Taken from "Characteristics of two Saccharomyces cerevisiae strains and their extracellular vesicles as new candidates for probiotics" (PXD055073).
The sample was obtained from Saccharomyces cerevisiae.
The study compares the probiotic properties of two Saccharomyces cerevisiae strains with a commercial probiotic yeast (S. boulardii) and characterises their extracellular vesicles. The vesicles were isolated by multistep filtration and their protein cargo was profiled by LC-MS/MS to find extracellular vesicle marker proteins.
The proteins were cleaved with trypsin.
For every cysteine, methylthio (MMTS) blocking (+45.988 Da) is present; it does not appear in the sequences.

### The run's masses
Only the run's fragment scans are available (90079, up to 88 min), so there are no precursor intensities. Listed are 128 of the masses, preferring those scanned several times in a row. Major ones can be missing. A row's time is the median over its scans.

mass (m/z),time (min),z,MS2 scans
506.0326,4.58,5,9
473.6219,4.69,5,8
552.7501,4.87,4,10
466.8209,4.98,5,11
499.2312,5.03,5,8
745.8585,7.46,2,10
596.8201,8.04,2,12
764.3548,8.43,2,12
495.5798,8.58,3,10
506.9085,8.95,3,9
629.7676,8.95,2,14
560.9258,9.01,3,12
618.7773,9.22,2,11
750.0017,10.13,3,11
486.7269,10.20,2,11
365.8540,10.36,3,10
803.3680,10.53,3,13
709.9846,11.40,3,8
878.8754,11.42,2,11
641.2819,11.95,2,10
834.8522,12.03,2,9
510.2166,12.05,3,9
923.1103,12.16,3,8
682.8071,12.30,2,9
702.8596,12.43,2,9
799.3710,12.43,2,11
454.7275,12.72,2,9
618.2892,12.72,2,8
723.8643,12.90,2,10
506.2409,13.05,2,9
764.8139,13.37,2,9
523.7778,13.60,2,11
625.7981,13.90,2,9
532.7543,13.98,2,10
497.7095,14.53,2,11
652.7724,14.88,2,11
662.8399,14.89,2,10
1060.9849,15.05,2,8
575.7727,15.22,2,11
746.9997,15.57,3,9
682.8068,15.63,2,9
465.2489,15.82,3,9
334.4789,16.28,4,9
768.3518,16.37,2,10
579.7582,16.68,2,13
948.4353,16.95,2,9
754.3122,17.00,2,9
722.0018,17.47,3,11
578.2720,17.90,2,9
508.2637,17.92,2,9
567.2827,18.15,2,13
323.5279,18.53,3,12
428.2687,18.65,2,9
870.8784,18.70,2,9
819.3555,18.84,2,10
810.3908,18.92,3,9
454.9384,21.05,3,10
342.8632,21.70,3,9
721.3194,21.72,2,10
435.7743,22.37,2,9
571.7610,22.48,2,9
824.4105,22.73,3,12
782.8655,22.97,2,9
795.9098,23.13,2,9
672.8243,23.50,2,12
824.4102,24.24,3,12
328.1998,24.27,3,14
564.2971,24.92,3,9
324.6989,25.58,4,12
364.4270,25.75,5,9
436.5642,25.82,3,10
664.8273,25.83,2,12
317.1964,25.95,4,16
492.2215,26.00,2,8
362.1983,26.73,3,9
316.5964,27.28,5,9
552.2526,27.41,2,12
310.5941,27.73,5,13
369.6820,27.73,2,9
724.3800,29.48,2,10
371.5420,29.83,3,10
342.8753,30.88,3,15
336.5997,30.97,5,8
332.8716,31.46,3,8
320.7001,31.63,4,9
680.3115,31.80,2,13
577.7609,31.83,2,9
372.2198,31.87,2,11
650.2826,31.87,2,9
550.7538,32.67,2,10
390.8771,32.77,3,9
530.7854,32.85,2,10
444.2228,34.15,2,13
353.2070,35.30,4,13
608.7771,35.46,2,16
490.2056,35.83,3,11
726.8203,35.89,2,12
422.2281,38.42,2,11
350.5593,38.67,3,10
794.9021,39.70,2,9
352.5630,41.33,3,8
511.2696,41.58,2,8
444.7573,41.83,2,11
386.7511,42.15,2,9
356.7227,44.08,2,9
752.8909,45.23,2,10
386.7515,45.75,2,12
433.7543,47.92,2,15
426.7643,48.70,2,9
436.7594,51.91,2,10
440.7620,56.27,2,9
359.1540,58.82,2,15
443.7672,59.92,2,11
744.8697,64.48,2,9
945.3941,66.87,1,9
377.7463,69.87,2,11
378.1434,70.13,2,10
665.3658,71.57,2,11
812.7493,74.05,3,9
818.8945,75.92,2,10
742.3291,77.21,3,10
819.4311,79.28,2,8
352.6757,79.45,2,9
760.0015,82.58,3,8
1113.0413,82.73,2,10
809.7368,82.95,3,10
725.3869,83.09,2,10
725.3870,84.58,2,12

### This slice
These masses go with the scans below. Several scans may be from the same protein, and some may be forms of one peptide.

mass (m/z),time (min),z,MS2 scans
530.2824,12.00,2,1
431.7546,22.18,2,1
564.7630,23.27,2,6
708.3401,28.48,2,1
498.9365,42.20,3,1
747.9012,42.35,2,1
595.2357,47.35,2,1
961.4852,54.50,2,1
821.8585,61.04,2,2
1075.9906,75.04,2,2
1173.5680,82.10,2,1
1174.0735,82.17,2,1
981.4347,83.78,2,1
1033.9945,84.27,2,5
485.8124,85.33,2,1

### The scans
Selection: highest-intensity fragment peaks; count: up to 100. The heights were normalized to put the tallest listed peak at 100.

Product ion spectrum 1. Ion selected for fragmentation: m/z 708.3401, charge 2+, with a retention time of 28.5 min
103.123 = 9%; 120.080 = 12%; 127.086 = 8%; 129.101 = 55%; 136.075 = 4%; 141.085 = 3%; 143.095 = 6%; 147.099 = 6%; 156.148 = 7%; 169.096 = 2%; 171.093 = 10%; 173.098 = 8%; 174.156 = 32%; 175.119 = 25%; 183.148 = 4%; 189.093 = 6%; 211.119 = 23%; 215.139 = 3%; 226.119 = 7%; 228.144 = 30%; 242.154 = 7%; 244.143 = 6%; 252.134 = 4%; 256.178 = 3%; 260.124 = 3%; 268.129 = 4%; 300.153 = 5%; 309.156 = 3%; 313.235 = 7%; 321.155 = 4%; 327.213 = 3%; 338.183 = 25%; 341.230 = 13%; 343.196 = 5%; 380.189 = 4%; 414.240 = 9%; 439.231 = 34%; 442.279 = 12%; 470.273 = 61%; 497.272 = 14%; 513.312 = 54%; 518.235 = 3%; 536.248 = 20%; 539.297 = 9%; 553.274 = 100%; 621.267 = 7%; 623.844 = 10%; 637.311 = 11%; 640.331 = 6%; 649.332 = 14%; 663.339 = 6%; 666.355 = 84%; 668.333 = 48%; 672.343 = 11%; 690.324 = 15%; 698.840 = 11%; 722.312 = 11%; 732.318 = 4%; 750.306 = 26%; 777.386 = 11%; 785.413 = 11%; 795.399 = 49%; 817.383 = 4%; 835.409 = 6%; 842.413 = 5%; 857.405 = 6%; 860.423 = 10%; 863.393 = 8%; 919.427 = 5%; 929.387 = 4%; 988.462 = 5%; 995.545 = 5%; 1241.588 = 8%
Peptide call: ARLECEINTYR as its M+2 isotope
Est. probability: 99%
Annotation: imm(Y) at 136.075 | y1 at 175.119 | b2-NH3 at 211.119 | b2 at 228.144 | a3 at 313.235 | y2-NH3 at 321.155 | y2 at 338.183 | b3 at 341.230 | y3 at 439.231 | a4 at 442.279 | b4 at 470.273 | y4-NH3 at 536.248 | y4 at 553.274 | y5-NH3 at 649.332 | y5 at 666.355 | y6-H2O at 777.386 | y6 at 795.399

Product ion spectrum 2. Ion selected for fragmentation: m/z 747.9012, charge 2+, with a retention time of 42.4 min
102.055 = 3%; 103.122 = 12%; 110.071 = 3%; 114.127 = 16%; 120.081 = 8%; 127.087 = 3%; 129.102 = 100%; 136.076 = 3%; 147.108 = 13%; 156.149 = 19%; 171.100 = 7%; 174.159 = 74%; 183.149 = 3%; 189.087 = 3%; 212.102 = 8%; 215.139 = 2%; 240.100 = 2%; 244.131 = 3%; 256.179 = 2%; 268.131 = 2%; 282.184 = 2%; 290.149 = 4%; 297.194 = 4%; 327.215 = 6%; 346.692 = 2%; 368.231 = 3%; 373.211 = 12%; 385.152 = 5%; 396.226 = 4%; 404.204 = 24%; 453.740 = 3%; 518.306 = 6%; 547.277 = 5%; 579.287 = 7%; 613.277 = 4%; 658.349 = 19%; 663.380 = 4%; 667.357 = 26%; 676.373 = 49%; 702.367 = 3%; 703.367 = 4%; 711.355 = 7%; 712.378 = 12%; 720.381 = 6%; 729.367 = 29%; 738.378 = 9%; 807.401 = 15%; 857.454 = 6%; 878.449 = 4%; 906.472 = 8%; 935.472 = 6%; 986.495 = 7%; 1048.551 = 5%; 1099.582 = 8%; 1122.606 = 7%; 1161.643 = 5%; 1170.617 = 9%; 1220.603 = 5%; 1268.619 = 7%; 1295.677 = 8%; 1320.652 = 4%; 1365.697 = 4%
Peptide call: GGPLAIEHSIFPEK
Est. probability: 90%
Source protein: Imidazoleglycerol-phosphate dehydratase (HIS3, P06633)
Annotation: imm(E) at 102.055 | imm(H) at 110.071 | imm(F) at 120.081 | y1-H2O at 129.102 | b3 at 212.102 | a5 at 368.231 | y3 at 373.211 | b5 at 396.226 | y6-NH3 at 703.367 | y7 at 857.454 | y8 at 986.495 | y9 at 1099.582 | b11 at 1122.606 | y10 at 1170.617

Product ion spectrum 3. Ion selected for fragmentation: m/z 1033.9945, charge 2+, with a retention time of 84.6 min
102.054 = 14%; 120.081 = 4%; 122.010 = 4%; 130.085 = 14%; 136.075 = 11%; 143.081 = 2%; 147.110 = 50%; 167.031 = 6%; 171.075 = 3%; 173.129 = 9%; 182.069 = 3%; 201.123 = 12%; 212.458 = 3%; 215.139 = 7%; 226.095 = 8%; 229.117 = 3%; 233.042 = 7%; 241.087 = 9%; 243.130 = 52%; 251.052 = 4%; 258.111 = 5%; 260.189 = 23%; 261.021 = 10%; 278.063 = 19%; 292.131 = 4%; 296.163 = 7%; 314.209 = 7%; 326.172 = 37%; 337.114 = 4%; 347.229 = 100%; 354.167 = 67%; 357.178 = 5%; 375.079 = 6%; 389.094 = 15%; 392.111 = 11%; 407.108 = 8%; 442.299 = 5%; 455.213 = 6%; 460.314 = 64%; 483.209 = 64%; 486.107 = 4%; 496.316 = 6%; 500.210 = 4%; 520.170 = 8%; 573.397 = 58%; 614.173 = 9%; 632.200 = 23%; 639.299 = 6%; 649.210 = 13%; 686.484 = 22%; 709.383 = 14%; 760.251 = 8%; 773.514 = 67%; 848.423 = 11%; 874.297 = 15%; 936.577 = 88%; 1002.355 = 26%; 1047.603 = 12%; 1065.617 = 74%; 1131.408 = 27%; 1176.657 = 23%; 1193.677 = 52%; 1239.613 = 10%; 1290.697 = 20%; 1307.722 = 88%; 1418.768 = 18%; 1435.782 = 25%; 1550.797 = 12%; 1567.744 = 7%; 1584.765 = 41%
Peptide call: [-17.0265]-QEIECQNQEYSLLLSIK
Est. probability: 99%
Source protein: Keratin, type I cytoskeletal 9 (KRT9, P35527, Homo sapiens) (or a close relative), a common contaminant
Annotation: imm(E) at 102.054 | y1-NH3 at 130.085 | imm(Y) at 136.075 | y1 at 147.110 | int(SL-CO) at 173.129 | int(SL) at 201.123 | int(QE) at 258.111 | int(CQ) at 278.063 | int(SLL) at 314.209 | a3 at 326.172 | y3 at 347.229 | b3 at 354.167 | int(ECQ-H2O) at 389.094 | int(ECQ) at 407.108 | y4-H2O at 442.299 | a4 at 455.213 | y4 at 460.314 | b4 at 483.209 | int(QNQE) at 500.210 | y5 at 573.397 | b5 at 632.200 | y6 at 686.484 | y12-H2O^2 at 709.383 | y7 at 773.514 | y8 at 936.577 | b8 at 1002.355 | y9-H2O at 1047.603 | y9 at 1065.617 | b9 at 1131.408 | y10-NH3 at 1176.657 | y10 at 1193.677 | y11-NH3 at 1290.697 | y11 at 1307.722 | y12-NH3 at 1418.768 | y12 at 1435.782 | y13-NH3 at 1567.744 | y13 at 1584.765

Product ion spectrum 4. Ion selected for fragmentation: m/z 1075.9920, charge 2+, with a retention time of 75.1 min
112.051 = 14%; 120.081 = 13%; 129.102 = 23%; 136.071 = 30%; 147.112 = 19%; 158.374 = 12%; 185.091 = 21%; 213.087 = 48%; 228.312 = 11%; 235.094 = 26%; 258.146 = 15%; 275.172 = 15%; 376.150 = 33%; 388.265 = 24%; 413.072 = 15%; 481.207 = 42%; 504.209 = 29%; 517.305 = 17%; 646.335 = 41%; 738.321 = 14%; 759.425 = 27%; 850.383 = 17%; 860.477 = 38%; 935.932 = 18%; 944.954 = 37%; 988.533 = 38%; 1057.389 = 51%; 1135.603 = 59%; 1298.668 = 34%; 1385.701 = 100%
Peptide call: LCPDYQSYFQTIEELQK
Est. probability: 99%
Annotation: imm(F) at 120.081 | y1-H2O at 129.102 | y1 at 147.112 | int(PD-CO) at 185.091 | int(PD) at 213.087 | a2 at 235.094 | y2-NH3 at 258.146 | y2 at 275.172 | int(PDY) at 376.150 | int(PDYQ) at 504.209 | y4 at 517.305 | y5 at 646.335 | y6 at 759.425 | y7 at 860.477 | y15^2 at 944.954 | y8 at 988.533 | y9 at 1135.603 | y10 at 1298.668 | y11 at 1385.701

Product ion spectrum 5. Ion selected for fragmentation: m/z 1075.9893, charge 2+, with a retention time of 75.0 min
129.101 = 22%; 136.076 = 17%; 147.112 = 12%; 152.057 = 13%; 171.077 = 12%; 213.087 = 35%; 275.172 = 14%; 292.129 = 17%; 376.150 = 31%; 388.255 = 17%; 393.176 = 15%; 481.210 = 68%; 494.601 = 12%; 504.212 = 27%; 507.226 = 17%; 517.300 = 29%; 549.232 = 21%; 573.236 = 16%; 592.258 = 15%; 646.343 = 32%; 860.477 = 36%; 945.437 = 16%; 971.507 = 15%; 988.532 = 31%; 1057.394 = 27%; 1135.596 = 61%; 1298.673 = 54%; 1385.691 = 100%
The same precursor as scan 4 and at about the same time. Recurring here: that scan's y2, y4, y5, y7, y8, y9, y10 and y11.
Peptide call: LCPDYQSYFQTIEELQK
Est. probability: 99%
Annotation: y1-H2O at 129.101 | imm(Y) at 136.076 | y1 at 147.112 | int(PD) at 213.087 | y2 at 275.172 | int(YQ) at 292.129 | int(PDY) at 376.150 | y3 at 388.255 | int(PDYQ) at 504.212 | y4 at 517.300 | y5 at 646.343 | y7 at 860.477 | y8-NH3 at 971.507 | y8 at 988.532 | y9 at 1135.596 | y10 at 1298.673 | y11 at 1385.691

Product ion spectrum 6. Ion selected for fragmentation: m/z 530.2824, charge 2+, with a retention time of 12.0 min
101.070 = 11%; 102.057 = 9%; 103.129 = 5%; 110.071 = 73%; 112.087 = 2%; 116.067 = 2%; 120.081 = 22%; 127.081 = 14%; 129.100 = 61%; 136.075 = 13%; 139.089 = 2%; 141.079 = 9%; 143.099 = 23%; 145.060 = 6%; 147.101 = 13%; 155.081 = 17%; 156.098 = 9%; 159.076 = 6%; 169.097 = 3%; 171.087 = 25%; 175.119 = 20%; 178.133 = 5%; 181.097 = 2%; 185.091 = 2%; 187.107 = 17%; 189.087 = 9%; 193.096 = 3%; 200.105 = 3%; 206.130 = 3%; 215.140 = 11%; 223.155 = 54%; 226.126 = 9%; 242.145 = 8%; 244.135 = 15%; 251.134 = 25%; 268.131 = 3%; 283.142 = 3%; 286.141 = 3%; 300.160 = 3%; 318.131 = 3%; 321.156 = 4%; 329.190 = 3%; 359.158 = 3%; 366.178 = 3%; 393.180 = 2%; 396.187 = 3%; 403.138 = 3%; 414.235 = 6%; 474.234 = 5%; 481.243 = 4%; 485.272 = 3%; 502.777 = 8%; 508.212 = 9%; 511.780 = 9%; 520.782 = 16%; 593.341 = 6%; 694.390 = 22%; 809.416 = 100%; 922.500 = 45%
Peptide call: HIDTAAIYR
Est. probability: 99%
Source protein: Glycerol 2-dehydrogenase (NADP(+)) (GCY1, P14065)
Annotation: imm(H) at 110.071 | imm(R-NH3) at 112.087 | imm(Y) at 136.075 | y1 at 175.119 | a2 at 223.155 | y2-NH3 at 321.156 | int(DTAA) at 359.158 | b3 at 366.178 | y5 at 593.341 | y6 at 694.390 | y7 at 809.416 | y8 at 922.500

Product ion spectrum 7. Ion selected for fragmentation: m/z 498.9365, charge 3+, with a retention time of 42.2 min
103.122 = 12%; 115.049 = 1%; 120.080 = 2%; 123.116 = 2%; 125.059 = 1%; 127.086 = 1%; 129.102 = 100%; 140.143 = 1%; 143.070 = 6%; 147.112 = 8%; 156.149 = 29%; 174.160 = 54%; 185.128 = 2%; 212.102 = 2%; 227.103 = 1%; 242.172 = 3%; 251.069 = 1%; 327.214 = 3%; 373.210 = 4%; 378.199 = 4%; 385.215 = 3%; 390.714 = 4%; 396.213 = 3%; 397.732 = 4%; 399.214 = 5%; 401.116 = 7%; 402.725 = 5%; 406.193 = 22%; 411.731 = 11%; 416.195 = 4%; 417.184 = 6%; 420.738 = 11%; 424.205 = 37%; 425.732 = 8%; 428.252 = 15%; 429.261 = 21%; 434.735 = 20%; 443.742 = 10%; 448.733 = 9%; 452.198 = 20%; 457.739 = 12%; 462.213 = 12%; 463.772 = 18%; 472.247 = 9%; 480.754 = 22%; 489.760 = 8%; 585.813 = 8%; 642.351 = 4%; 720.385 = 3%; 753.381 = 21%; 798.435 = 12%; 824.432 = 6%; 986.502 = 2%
The same neutral mass as scan 2, in a different charge state and at about the same time. Shared peaks include scan 2's b3, y3 and y8.
Peptide call: GGPLAIEHSIFPEK
Est. probability: 90%
Source protein: Imidazoleglycerol-phosphate dehydratase (HIS3, P06633)
Annotation: b2 at 115.049 | imm(F) at 120.080 | y1-H2O at 129.102 | y1 at 147.112 | b3 at 212.102 | y3 at 373.210 | y10^2 at 585.813 | y11^2 at 642.351 | y6 at 720.385 | y8 at 986.502

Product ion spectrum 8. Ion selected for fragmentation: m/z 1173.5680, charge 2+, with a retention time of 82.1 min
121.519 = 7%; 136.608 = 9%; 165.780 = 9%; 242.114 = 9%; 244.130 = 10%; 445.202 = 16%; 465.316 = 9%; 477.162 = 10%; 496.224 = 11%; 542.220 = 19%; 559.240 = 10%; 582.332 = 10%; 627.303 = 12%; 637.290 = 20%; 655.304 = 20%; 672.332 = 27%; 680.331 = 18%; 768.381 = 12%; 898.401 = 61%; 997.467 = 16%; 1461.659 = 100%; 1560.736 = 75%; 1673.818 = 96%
Peptide call: ASTNANILVTDTFVSMGEEFAK as its M+1 isotope
Est. probability: 90%
Source protein: Ornithine carbamoyltransferase (ARG3, P05150)
Annotation: b3-H2O at 242.114 | b5 at 445.202 | b6-NH3 at 542.220 | b6 at 559.240 | b7-NH3 at 655.304 | b7 at 672.332 | y6 at 680.331 | b8-NH3 at 768.381 | y8 at 898.401 | y9 at 997.467 | y13 at 1461.659 | y14 at 1560.736 | y15 at 1673.818

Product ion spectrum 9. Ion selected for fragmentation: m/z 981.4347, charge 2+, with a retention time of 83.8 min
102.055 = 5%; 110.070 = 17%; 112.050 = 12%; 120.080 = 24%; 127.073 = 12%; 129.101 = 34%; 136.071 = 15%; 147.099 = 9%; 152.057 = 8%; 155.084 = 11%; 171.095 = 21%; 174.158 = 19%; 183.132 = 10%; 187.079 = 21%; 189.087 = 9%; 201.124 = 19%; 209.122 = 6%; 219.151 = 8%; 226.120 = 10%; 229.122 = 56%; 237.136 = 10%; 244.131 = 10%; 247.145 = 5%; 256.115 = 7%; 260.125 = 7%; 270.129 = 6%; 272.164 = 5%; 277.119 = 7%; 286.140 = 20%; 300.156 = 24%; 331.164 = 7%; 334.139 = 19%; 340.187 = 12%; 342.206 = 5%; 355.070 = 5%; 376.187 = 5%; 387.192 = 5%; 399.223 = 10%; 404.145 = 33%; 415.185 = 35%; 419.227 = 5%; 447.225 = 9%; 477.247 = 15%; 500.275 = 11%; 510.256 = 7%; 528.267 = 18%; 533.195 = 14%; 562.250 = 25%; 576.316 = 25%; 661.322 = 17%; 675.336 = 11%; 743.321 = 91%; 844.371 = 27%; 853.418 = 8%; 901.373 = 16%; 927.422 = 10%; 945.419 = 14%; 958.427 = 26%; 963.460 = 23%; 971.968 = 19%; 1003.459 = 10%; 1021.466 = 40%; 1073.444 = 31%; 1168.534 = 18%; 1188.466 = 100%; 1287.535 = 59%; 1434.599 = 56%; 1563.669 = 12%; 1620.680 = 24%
Peptide call: IDLGEFVDDNTPLEHVC
Est. probability: 99%
Source protein: Putative carboxymethylenebutenolidase (YDL086W, Q07505)
Annotation: imm(E) at 102.055 | imm(H) at 110.070 | imm(F) at 120.080 | a2 at 201.124 | int(FV-CO) at 219.151 | b2 at 229.122 | int(HV) at 237.136 | int(FV) at 247.145 | int(EF) at 277.119 | int(DLG) at 286.140 | int(LGE) at 300.156 | int(GEF) at 334.139 | int(PLE) at 340.187 | b3 at 342.206 | int(EFV) at 376.187 | b4 at 399.223 | y3 at 404.145 | int(DLGE) at 415.185 | int(LGEF) at 447.225 | int(PLEH) at 477.247 | a5 at 500.275 | b5-H2O at 510.256 | b5 at 528.267 | y4 at 533.195 | int(PLEHV) at 576.316 | b6 at 675.336 | y6 at 743.321 | y7 at 844.371 | y8 at 958.427 | y9 at 1073.444 | y10 at 1188.466 | y11 at 1287.535 | y12 at 1434.599 | y13 at 1563.669 | y14 at 1620.680

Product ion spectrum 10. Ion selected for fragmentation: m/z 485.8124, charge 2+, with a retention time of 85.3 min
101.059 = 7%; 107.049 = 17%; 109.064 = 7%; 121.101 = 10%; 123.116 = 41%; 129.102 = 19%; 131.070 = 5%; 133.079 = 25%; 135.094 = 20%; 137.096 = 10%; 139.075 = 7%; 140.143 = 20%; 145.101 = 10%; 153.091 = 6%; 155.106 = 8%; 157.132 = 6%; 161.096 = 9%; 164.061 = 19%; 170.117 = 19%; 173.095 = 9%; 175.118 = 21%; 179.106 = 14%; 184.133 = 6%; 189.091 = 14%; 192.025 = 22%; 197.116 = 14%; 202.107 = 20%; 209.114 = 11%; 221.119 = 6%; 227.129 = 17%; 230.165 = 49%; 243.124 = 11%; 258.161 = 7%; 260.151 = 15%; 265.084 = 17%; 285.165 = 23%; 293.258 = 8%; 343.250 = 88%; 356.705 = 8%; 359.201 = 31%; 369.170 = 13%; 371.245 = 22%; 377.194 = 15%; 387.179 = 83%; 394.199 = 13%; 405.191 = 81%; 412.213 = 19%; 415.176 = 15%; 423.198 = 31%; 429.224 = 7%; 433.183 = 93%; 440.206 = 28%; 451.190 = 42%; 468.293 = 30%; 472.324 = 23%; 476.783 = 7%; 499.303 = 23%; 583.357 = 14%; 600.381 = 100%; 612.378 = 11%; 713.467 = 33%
Peptide call: no peptide assigned

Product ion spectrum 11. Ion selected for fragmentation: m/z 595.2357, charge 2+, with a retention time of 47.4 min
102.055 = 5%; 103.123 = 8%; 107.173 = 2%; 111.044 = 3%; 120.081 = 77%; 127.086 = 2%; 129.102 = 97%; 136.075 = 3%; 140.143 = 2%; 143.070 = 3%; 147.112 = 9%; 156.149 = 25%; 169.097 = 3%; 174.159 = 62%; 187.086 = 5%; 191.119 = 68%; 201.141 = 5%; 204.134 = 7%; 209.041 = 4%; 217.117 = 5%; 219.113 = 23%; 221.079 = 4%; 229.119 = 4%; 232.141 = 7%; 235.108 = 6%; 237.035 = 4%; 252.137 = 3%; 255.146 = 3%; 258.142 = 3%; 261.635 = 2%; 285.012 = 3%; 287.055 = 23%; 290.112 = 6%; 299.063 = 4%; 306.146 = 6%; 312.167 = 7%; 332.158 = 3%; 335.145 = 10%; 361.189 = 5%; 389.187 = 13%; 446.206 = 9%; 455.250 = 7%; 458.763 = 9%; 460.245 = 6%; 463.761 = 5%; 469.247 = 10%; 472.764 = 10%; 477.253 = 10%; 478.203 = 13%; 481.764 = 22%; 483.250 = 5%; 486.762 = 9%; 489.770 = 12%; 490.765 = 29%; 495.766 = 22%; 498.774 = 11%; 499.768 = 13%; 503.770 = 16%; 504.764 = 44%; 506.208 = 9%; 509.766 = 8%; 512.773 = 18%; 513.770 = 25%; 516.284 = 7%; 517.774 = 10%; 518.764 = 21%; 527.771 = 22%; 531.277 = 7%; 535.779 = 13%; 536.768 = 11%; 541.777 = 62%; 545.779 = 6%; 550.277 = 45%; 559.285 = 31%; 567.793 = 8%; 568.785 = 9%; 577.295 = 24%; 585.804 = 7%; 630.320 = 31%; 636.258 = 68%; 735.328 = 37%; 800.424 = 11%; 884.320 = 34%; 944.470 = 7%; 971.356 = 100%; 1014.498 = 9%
Peptide call: AFSCVSACGPR
Est. probability: 55%
Annotation: imm(F) at 120.081 | a2 at 191.119 | b2 at 219.113 | y2-NH3 at 255.146 | b3 at 306.146 | y3-NH3 at 312.167 | y6 at 636.258 | y7 at 735.328 | y8 at 884.320 | y9 at 971.356

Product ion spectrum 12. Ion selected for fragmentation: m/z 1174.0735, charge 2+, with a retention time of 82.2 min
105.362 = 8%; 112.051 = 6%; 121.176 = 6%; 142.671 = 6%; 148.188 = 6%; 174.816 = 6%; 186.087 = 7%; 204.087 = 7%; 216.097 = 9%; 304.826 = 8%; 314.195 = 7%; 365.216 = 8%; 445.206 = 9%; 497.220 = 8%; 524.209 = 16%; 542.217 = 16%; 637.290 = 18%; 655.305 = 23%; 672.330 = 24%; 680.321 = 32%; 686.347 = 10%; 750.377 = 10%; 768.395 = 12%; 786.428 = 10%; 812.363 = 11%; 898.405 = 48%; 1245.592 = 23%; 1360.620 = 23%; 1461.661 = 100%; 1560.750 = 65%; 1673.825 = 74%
Peptide call: ASTNANILVTDTFVSMGEEFAK as its M+2 isotope
Est. probability: 90%
Source protein: Ornithine carbamoyltransferase (ARG3, P05150)
Annotation: int(NA) at 186.087 | int(TN) at 216.097 | y3 at 365.216 | b5 at 445.206 | b6-NH3 at 542.217 | b7-NH3 at 655.305 | b7 at 672.330 | y6 at 680.321 | b8-NH3 at 768.395 | y8 at 898.405 | y11 at 1245.592 | y12 at 1360.620 | y13 at 1461.661 | y14 at 1560.750 | y15 at 1673.825

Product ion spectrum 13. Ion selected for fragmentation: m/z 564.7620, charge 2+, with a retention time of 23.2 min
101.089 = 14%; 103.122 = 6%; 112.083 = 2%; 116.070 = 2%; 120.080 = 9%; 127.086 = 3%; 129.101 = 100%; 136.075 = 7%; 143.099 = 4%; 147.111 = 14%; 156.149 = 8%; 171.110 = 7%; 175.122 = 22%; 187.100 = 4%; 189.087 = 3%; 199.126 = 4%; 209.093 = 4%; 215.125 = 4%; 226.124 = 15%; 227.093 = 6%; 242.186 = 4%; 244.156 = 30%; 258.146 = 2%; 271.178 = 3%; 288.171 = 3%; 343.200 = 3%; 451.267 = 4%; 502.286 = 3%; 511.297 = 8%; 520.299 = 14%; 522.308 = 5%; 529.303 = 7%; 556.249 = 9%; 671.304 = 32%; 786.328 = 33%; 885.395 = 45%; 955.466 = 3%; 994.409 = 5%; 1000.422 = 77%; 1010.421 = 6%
Peptide call: KDVDCAYLR
Est. probability: 99%
Annotation: imm(Y) at 136.075 | y1 at 175.122 | y2-NH3 at 271.178 | b3 at 343.200 | y3 at 451.267 | y4 at 522.308 | precursor-NH3^2 at 556.249 | y5 at 671.304 | y6 at 786.328 | y7 at 885.395 | y8 at 1000.422

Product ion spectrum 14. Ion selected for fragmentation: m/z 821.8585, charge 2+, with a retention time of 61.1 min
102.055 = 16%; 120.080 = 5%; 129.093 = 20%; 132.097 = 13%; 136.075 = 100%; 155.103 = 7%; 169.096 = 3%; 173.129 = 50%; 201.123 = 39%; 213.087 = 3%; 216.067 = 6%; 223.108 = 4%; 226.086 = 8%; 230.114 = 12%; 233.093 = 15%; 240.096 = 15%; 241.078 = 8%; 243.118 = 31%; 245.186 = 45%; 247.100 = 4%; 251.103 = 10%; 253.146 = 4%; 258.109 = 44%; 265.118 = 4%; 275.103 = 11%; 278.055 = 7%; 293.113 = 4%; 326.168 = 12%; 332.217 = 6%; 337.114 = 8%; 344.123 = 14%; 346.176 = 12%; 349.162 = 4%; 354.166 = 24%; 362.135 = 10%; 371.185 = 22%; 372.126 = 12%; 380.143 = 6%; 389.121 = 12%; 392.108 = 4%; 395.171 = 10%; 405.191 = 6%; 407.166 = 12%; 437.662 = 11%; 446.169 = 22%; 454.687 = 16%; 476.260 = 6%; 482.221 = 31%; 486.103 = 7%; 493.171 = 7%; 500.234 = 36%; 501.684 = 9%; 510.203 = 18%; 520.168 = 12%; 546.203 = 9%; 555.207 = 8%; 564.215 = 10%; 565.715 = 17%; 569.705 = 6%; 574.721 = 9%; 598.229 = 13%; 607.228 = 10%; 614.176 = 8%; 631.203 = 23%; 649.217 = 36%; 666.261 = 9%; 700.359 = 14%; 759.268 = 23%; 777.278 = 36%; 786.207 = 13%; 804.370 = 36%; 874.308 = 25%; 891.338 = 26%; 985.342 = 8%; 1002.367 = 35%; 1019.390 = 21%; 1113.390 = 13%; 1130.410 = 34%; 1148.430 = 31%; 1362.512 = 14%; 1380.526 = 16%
Peptide call: QEIECQNQEYSLL
Est. probability: 99%
Source protein: Keratin, type I cytoskeletal 9 (KRT9, P35527, Homo sapiens) (or a close relative), a common contaminant
Annotation: imm(E) at 102.055 | imm(Y) at 136.075 | int(SL-CO) at 173.129 | int(SL) at 201.123 | int(YS-CO) at 223.108 | a2 at 230.114 | int(YS-H2O) at 233.093 | b2-H2O at 240.096 | b2-NH3 at 241.078 | y2 at 245.186 | int(YS) at 251.103 | b2 at 258.109 | int(EY-CO) at 265.118 | int(EY-H2O) at 275.103 | int(EY) at 293.113 | y3 at 332.217 | b3-NH3 at 354.166 | int(EYS-H2O) at 362.135 | int(EYS) at 380.143 | int(CQN) at 392.108 | b4-H2O at 482.221 | b4 at 500.234 | b6-H2O at 759.268 | b6 at 777.278 | b7-NH3 at 874.308 | b7 at 891.338 | b8-NH3 at 1002.367 | b8 at 1019.390 | b9-H2O at 1130.410 | b9 at 1148.430 | b11-H2O at 1380.526

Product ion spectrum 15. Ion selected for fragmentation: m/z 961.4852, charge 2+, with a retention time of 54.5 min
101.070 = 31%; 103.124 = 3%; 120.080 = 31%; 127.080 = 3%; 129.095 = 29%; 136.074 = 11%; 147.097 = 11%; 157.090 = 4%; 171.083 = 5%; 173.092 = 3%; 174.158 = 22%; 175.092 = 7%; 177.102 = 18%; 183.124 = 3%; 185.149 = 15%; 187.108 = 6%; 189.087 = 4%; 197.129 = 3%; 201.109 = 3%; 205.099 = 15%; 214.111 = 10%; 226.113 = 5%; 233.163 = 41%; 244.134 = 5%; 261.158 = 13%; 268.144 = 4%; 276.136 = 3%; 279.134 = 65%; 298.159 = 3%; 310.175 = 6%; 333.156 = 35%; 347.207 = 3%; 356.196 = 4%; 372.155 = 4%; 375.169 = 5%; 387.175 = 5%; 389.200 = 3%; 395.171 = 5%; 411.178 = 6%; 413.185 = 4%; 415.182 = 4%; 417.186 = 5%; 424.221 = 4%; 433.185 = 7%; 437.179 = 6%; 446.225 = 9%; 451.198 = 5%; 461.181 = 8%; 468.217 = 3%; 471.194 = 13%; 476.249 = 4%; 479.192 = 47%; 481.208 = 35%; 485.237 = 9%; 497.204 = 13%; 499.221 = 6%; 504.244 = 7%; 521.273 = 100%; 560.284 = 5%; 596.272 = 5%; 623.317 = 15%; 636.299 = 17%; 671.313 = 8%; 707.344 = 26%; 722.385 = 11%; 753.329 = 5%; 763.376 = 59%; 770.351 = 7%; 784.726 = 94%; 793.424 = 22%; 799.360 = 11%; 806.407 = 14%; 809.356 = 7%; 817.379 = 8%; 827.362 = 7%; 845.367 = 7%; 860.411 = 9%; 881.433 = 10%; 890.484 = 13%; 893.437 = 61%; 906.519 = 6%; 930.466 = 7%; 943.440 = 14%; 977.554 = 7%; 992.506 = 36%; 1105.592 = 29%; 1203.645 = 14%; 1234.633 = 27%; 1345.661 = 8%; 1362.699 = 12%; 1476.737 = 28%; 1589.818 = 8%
Peptide call: GFQINQELVSVADPNYK
Est. probability: 99%
Source protein: Ornithine carbamoyltransferase (ARG3, P05150)
Annotation: imm(Q) at 101.070 | imm(F) at 120.080 | imm(Y) at 136.074 | a2 at 177.102 | b2 at 205.099 | y2 at 310.175 | b3 at 333.156 | int(QIN) at 356.196 | int(PNY) at 375.169 | y3 at 424.221 | int(INQE) at 485.237 | y4-NH3 at 504.244 | y4 at 521.273 | b5 at 560.284 | y5 at 636.299 | b6-NH3 at 671.313 | y6 at 707.344 | y7 at 806.407 | b7 at 817.379 | y8 at 893.437 | b8 at 930.466 | y9 at 992.506 | y10 at 1105.592 | y11 at 1234.633 | y12-NH3 at 1345.661 | y12 at 1362.699 | y13 at 1476.737 | y14 at 1589.818

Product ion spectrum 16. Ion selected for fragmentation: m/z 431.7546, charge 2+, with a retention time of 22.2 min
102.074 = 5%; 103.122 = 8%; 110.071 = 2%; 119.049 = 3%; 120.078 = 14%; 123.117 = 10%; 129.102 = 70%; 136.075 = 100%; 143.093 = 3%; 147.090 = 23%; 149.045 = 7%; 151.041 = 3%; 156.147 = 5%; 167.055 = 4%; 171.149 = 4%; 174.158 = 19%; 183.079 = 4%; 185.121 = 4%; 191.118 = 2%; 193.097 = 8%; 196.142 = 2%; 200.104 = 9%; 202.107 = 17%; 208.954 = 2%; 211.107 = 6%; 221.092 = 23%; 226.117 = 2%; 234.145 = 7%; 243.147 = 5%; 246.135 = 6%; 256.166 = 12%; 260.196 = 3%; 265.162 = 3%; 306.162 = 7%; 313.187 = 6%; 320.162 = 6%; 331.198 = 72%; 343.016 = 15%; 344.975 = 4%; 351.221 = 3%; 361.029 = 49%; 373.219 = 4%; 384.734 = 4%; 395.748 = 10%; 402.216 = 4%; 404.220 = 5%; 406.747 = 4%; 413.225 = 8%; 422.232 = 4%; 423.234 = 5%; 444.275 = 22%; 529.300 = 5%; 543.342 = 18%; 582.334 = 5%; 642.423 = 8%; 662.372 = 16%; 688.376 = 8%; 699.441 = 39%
Peptide call: GYVVLPKS
Est. probability: 95%
Source protein: Glycerol 2-dehydrogenase (NADP(+)) (GCY1, P14065)
Annotation: imm(Y) at 136.075 | a2 at 193.097 | b2 at 221.092 | y2 at 234.145 | y3-H2O at 313.187 | b3 at 320.162 | y3 at 331.198 | precursor-NH3^2 at 423.234 | y4 at 444.275 | y5 at 543.342 | y6 at 642.423

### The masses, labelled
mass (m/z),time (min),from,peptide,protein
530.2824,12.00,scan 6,HIDTAAIYR,GCY1
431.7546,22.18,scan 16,GYVVLPKS,GCY1
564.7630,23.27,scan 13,KDVDCAYLR,-
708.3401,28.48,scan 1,ARLECEINTYR as its M+2 isotope,-
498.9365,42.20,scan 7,GGPLAIEHSIFPEK,HIS3
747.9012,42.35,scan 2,GGPLAIEHSIFPEK,HIS3
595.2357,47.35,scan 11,AFSCVSACGPR (uncertain),-
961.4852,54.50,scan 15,GFQINQELVSVADPNYK,ARG3
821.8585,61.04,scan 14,QEIECQNQEYSLL,"KRT9 of Homo sapiens (or a close relative), a contaminant"
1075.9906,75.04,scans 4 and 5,LCPDYQSYFQTIEELQK,-
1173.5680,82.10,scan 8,ASTNANILVTDTFVSMGEEFAK as its M+1 isotope,ARG3
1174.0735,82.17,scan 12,ASTNANILVTDTFVSMGEEFAK as its M+2 isotope,ARG3
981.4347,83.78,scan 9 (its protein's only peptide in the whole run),IDLGEFVDDNTPLEHVC,YDL086W (rests on one peptide)
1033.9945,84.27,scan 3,[-17.0265]-QEIECQNQEYSLLLSIK,"KRT9 of Homo sapiens (or a close relative), a contaminant"
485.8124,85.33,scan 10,unassigned,-

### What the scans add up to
- Scans 3 and 14: 2 peptides of Keratin, type I cytoskeletal 9 (KRT9, P35527, Homo sapiens), a common contaminant. These scans cover residues 428-444 of its 623 residues.
- Scans 6 and 16: 2 peptides of Glycerol 2-dehydrogenase (NADP(+)) (GCY1, P14065). These scans cover residues 49-57 and 258-265 of its 312 residues.
- Scans 8, 12 and 15: 2 peptides of Ornithine carbamoyltransferase (ARG3, P05150). These scans cover residues 239-260 and 269-285 of its 338 residues.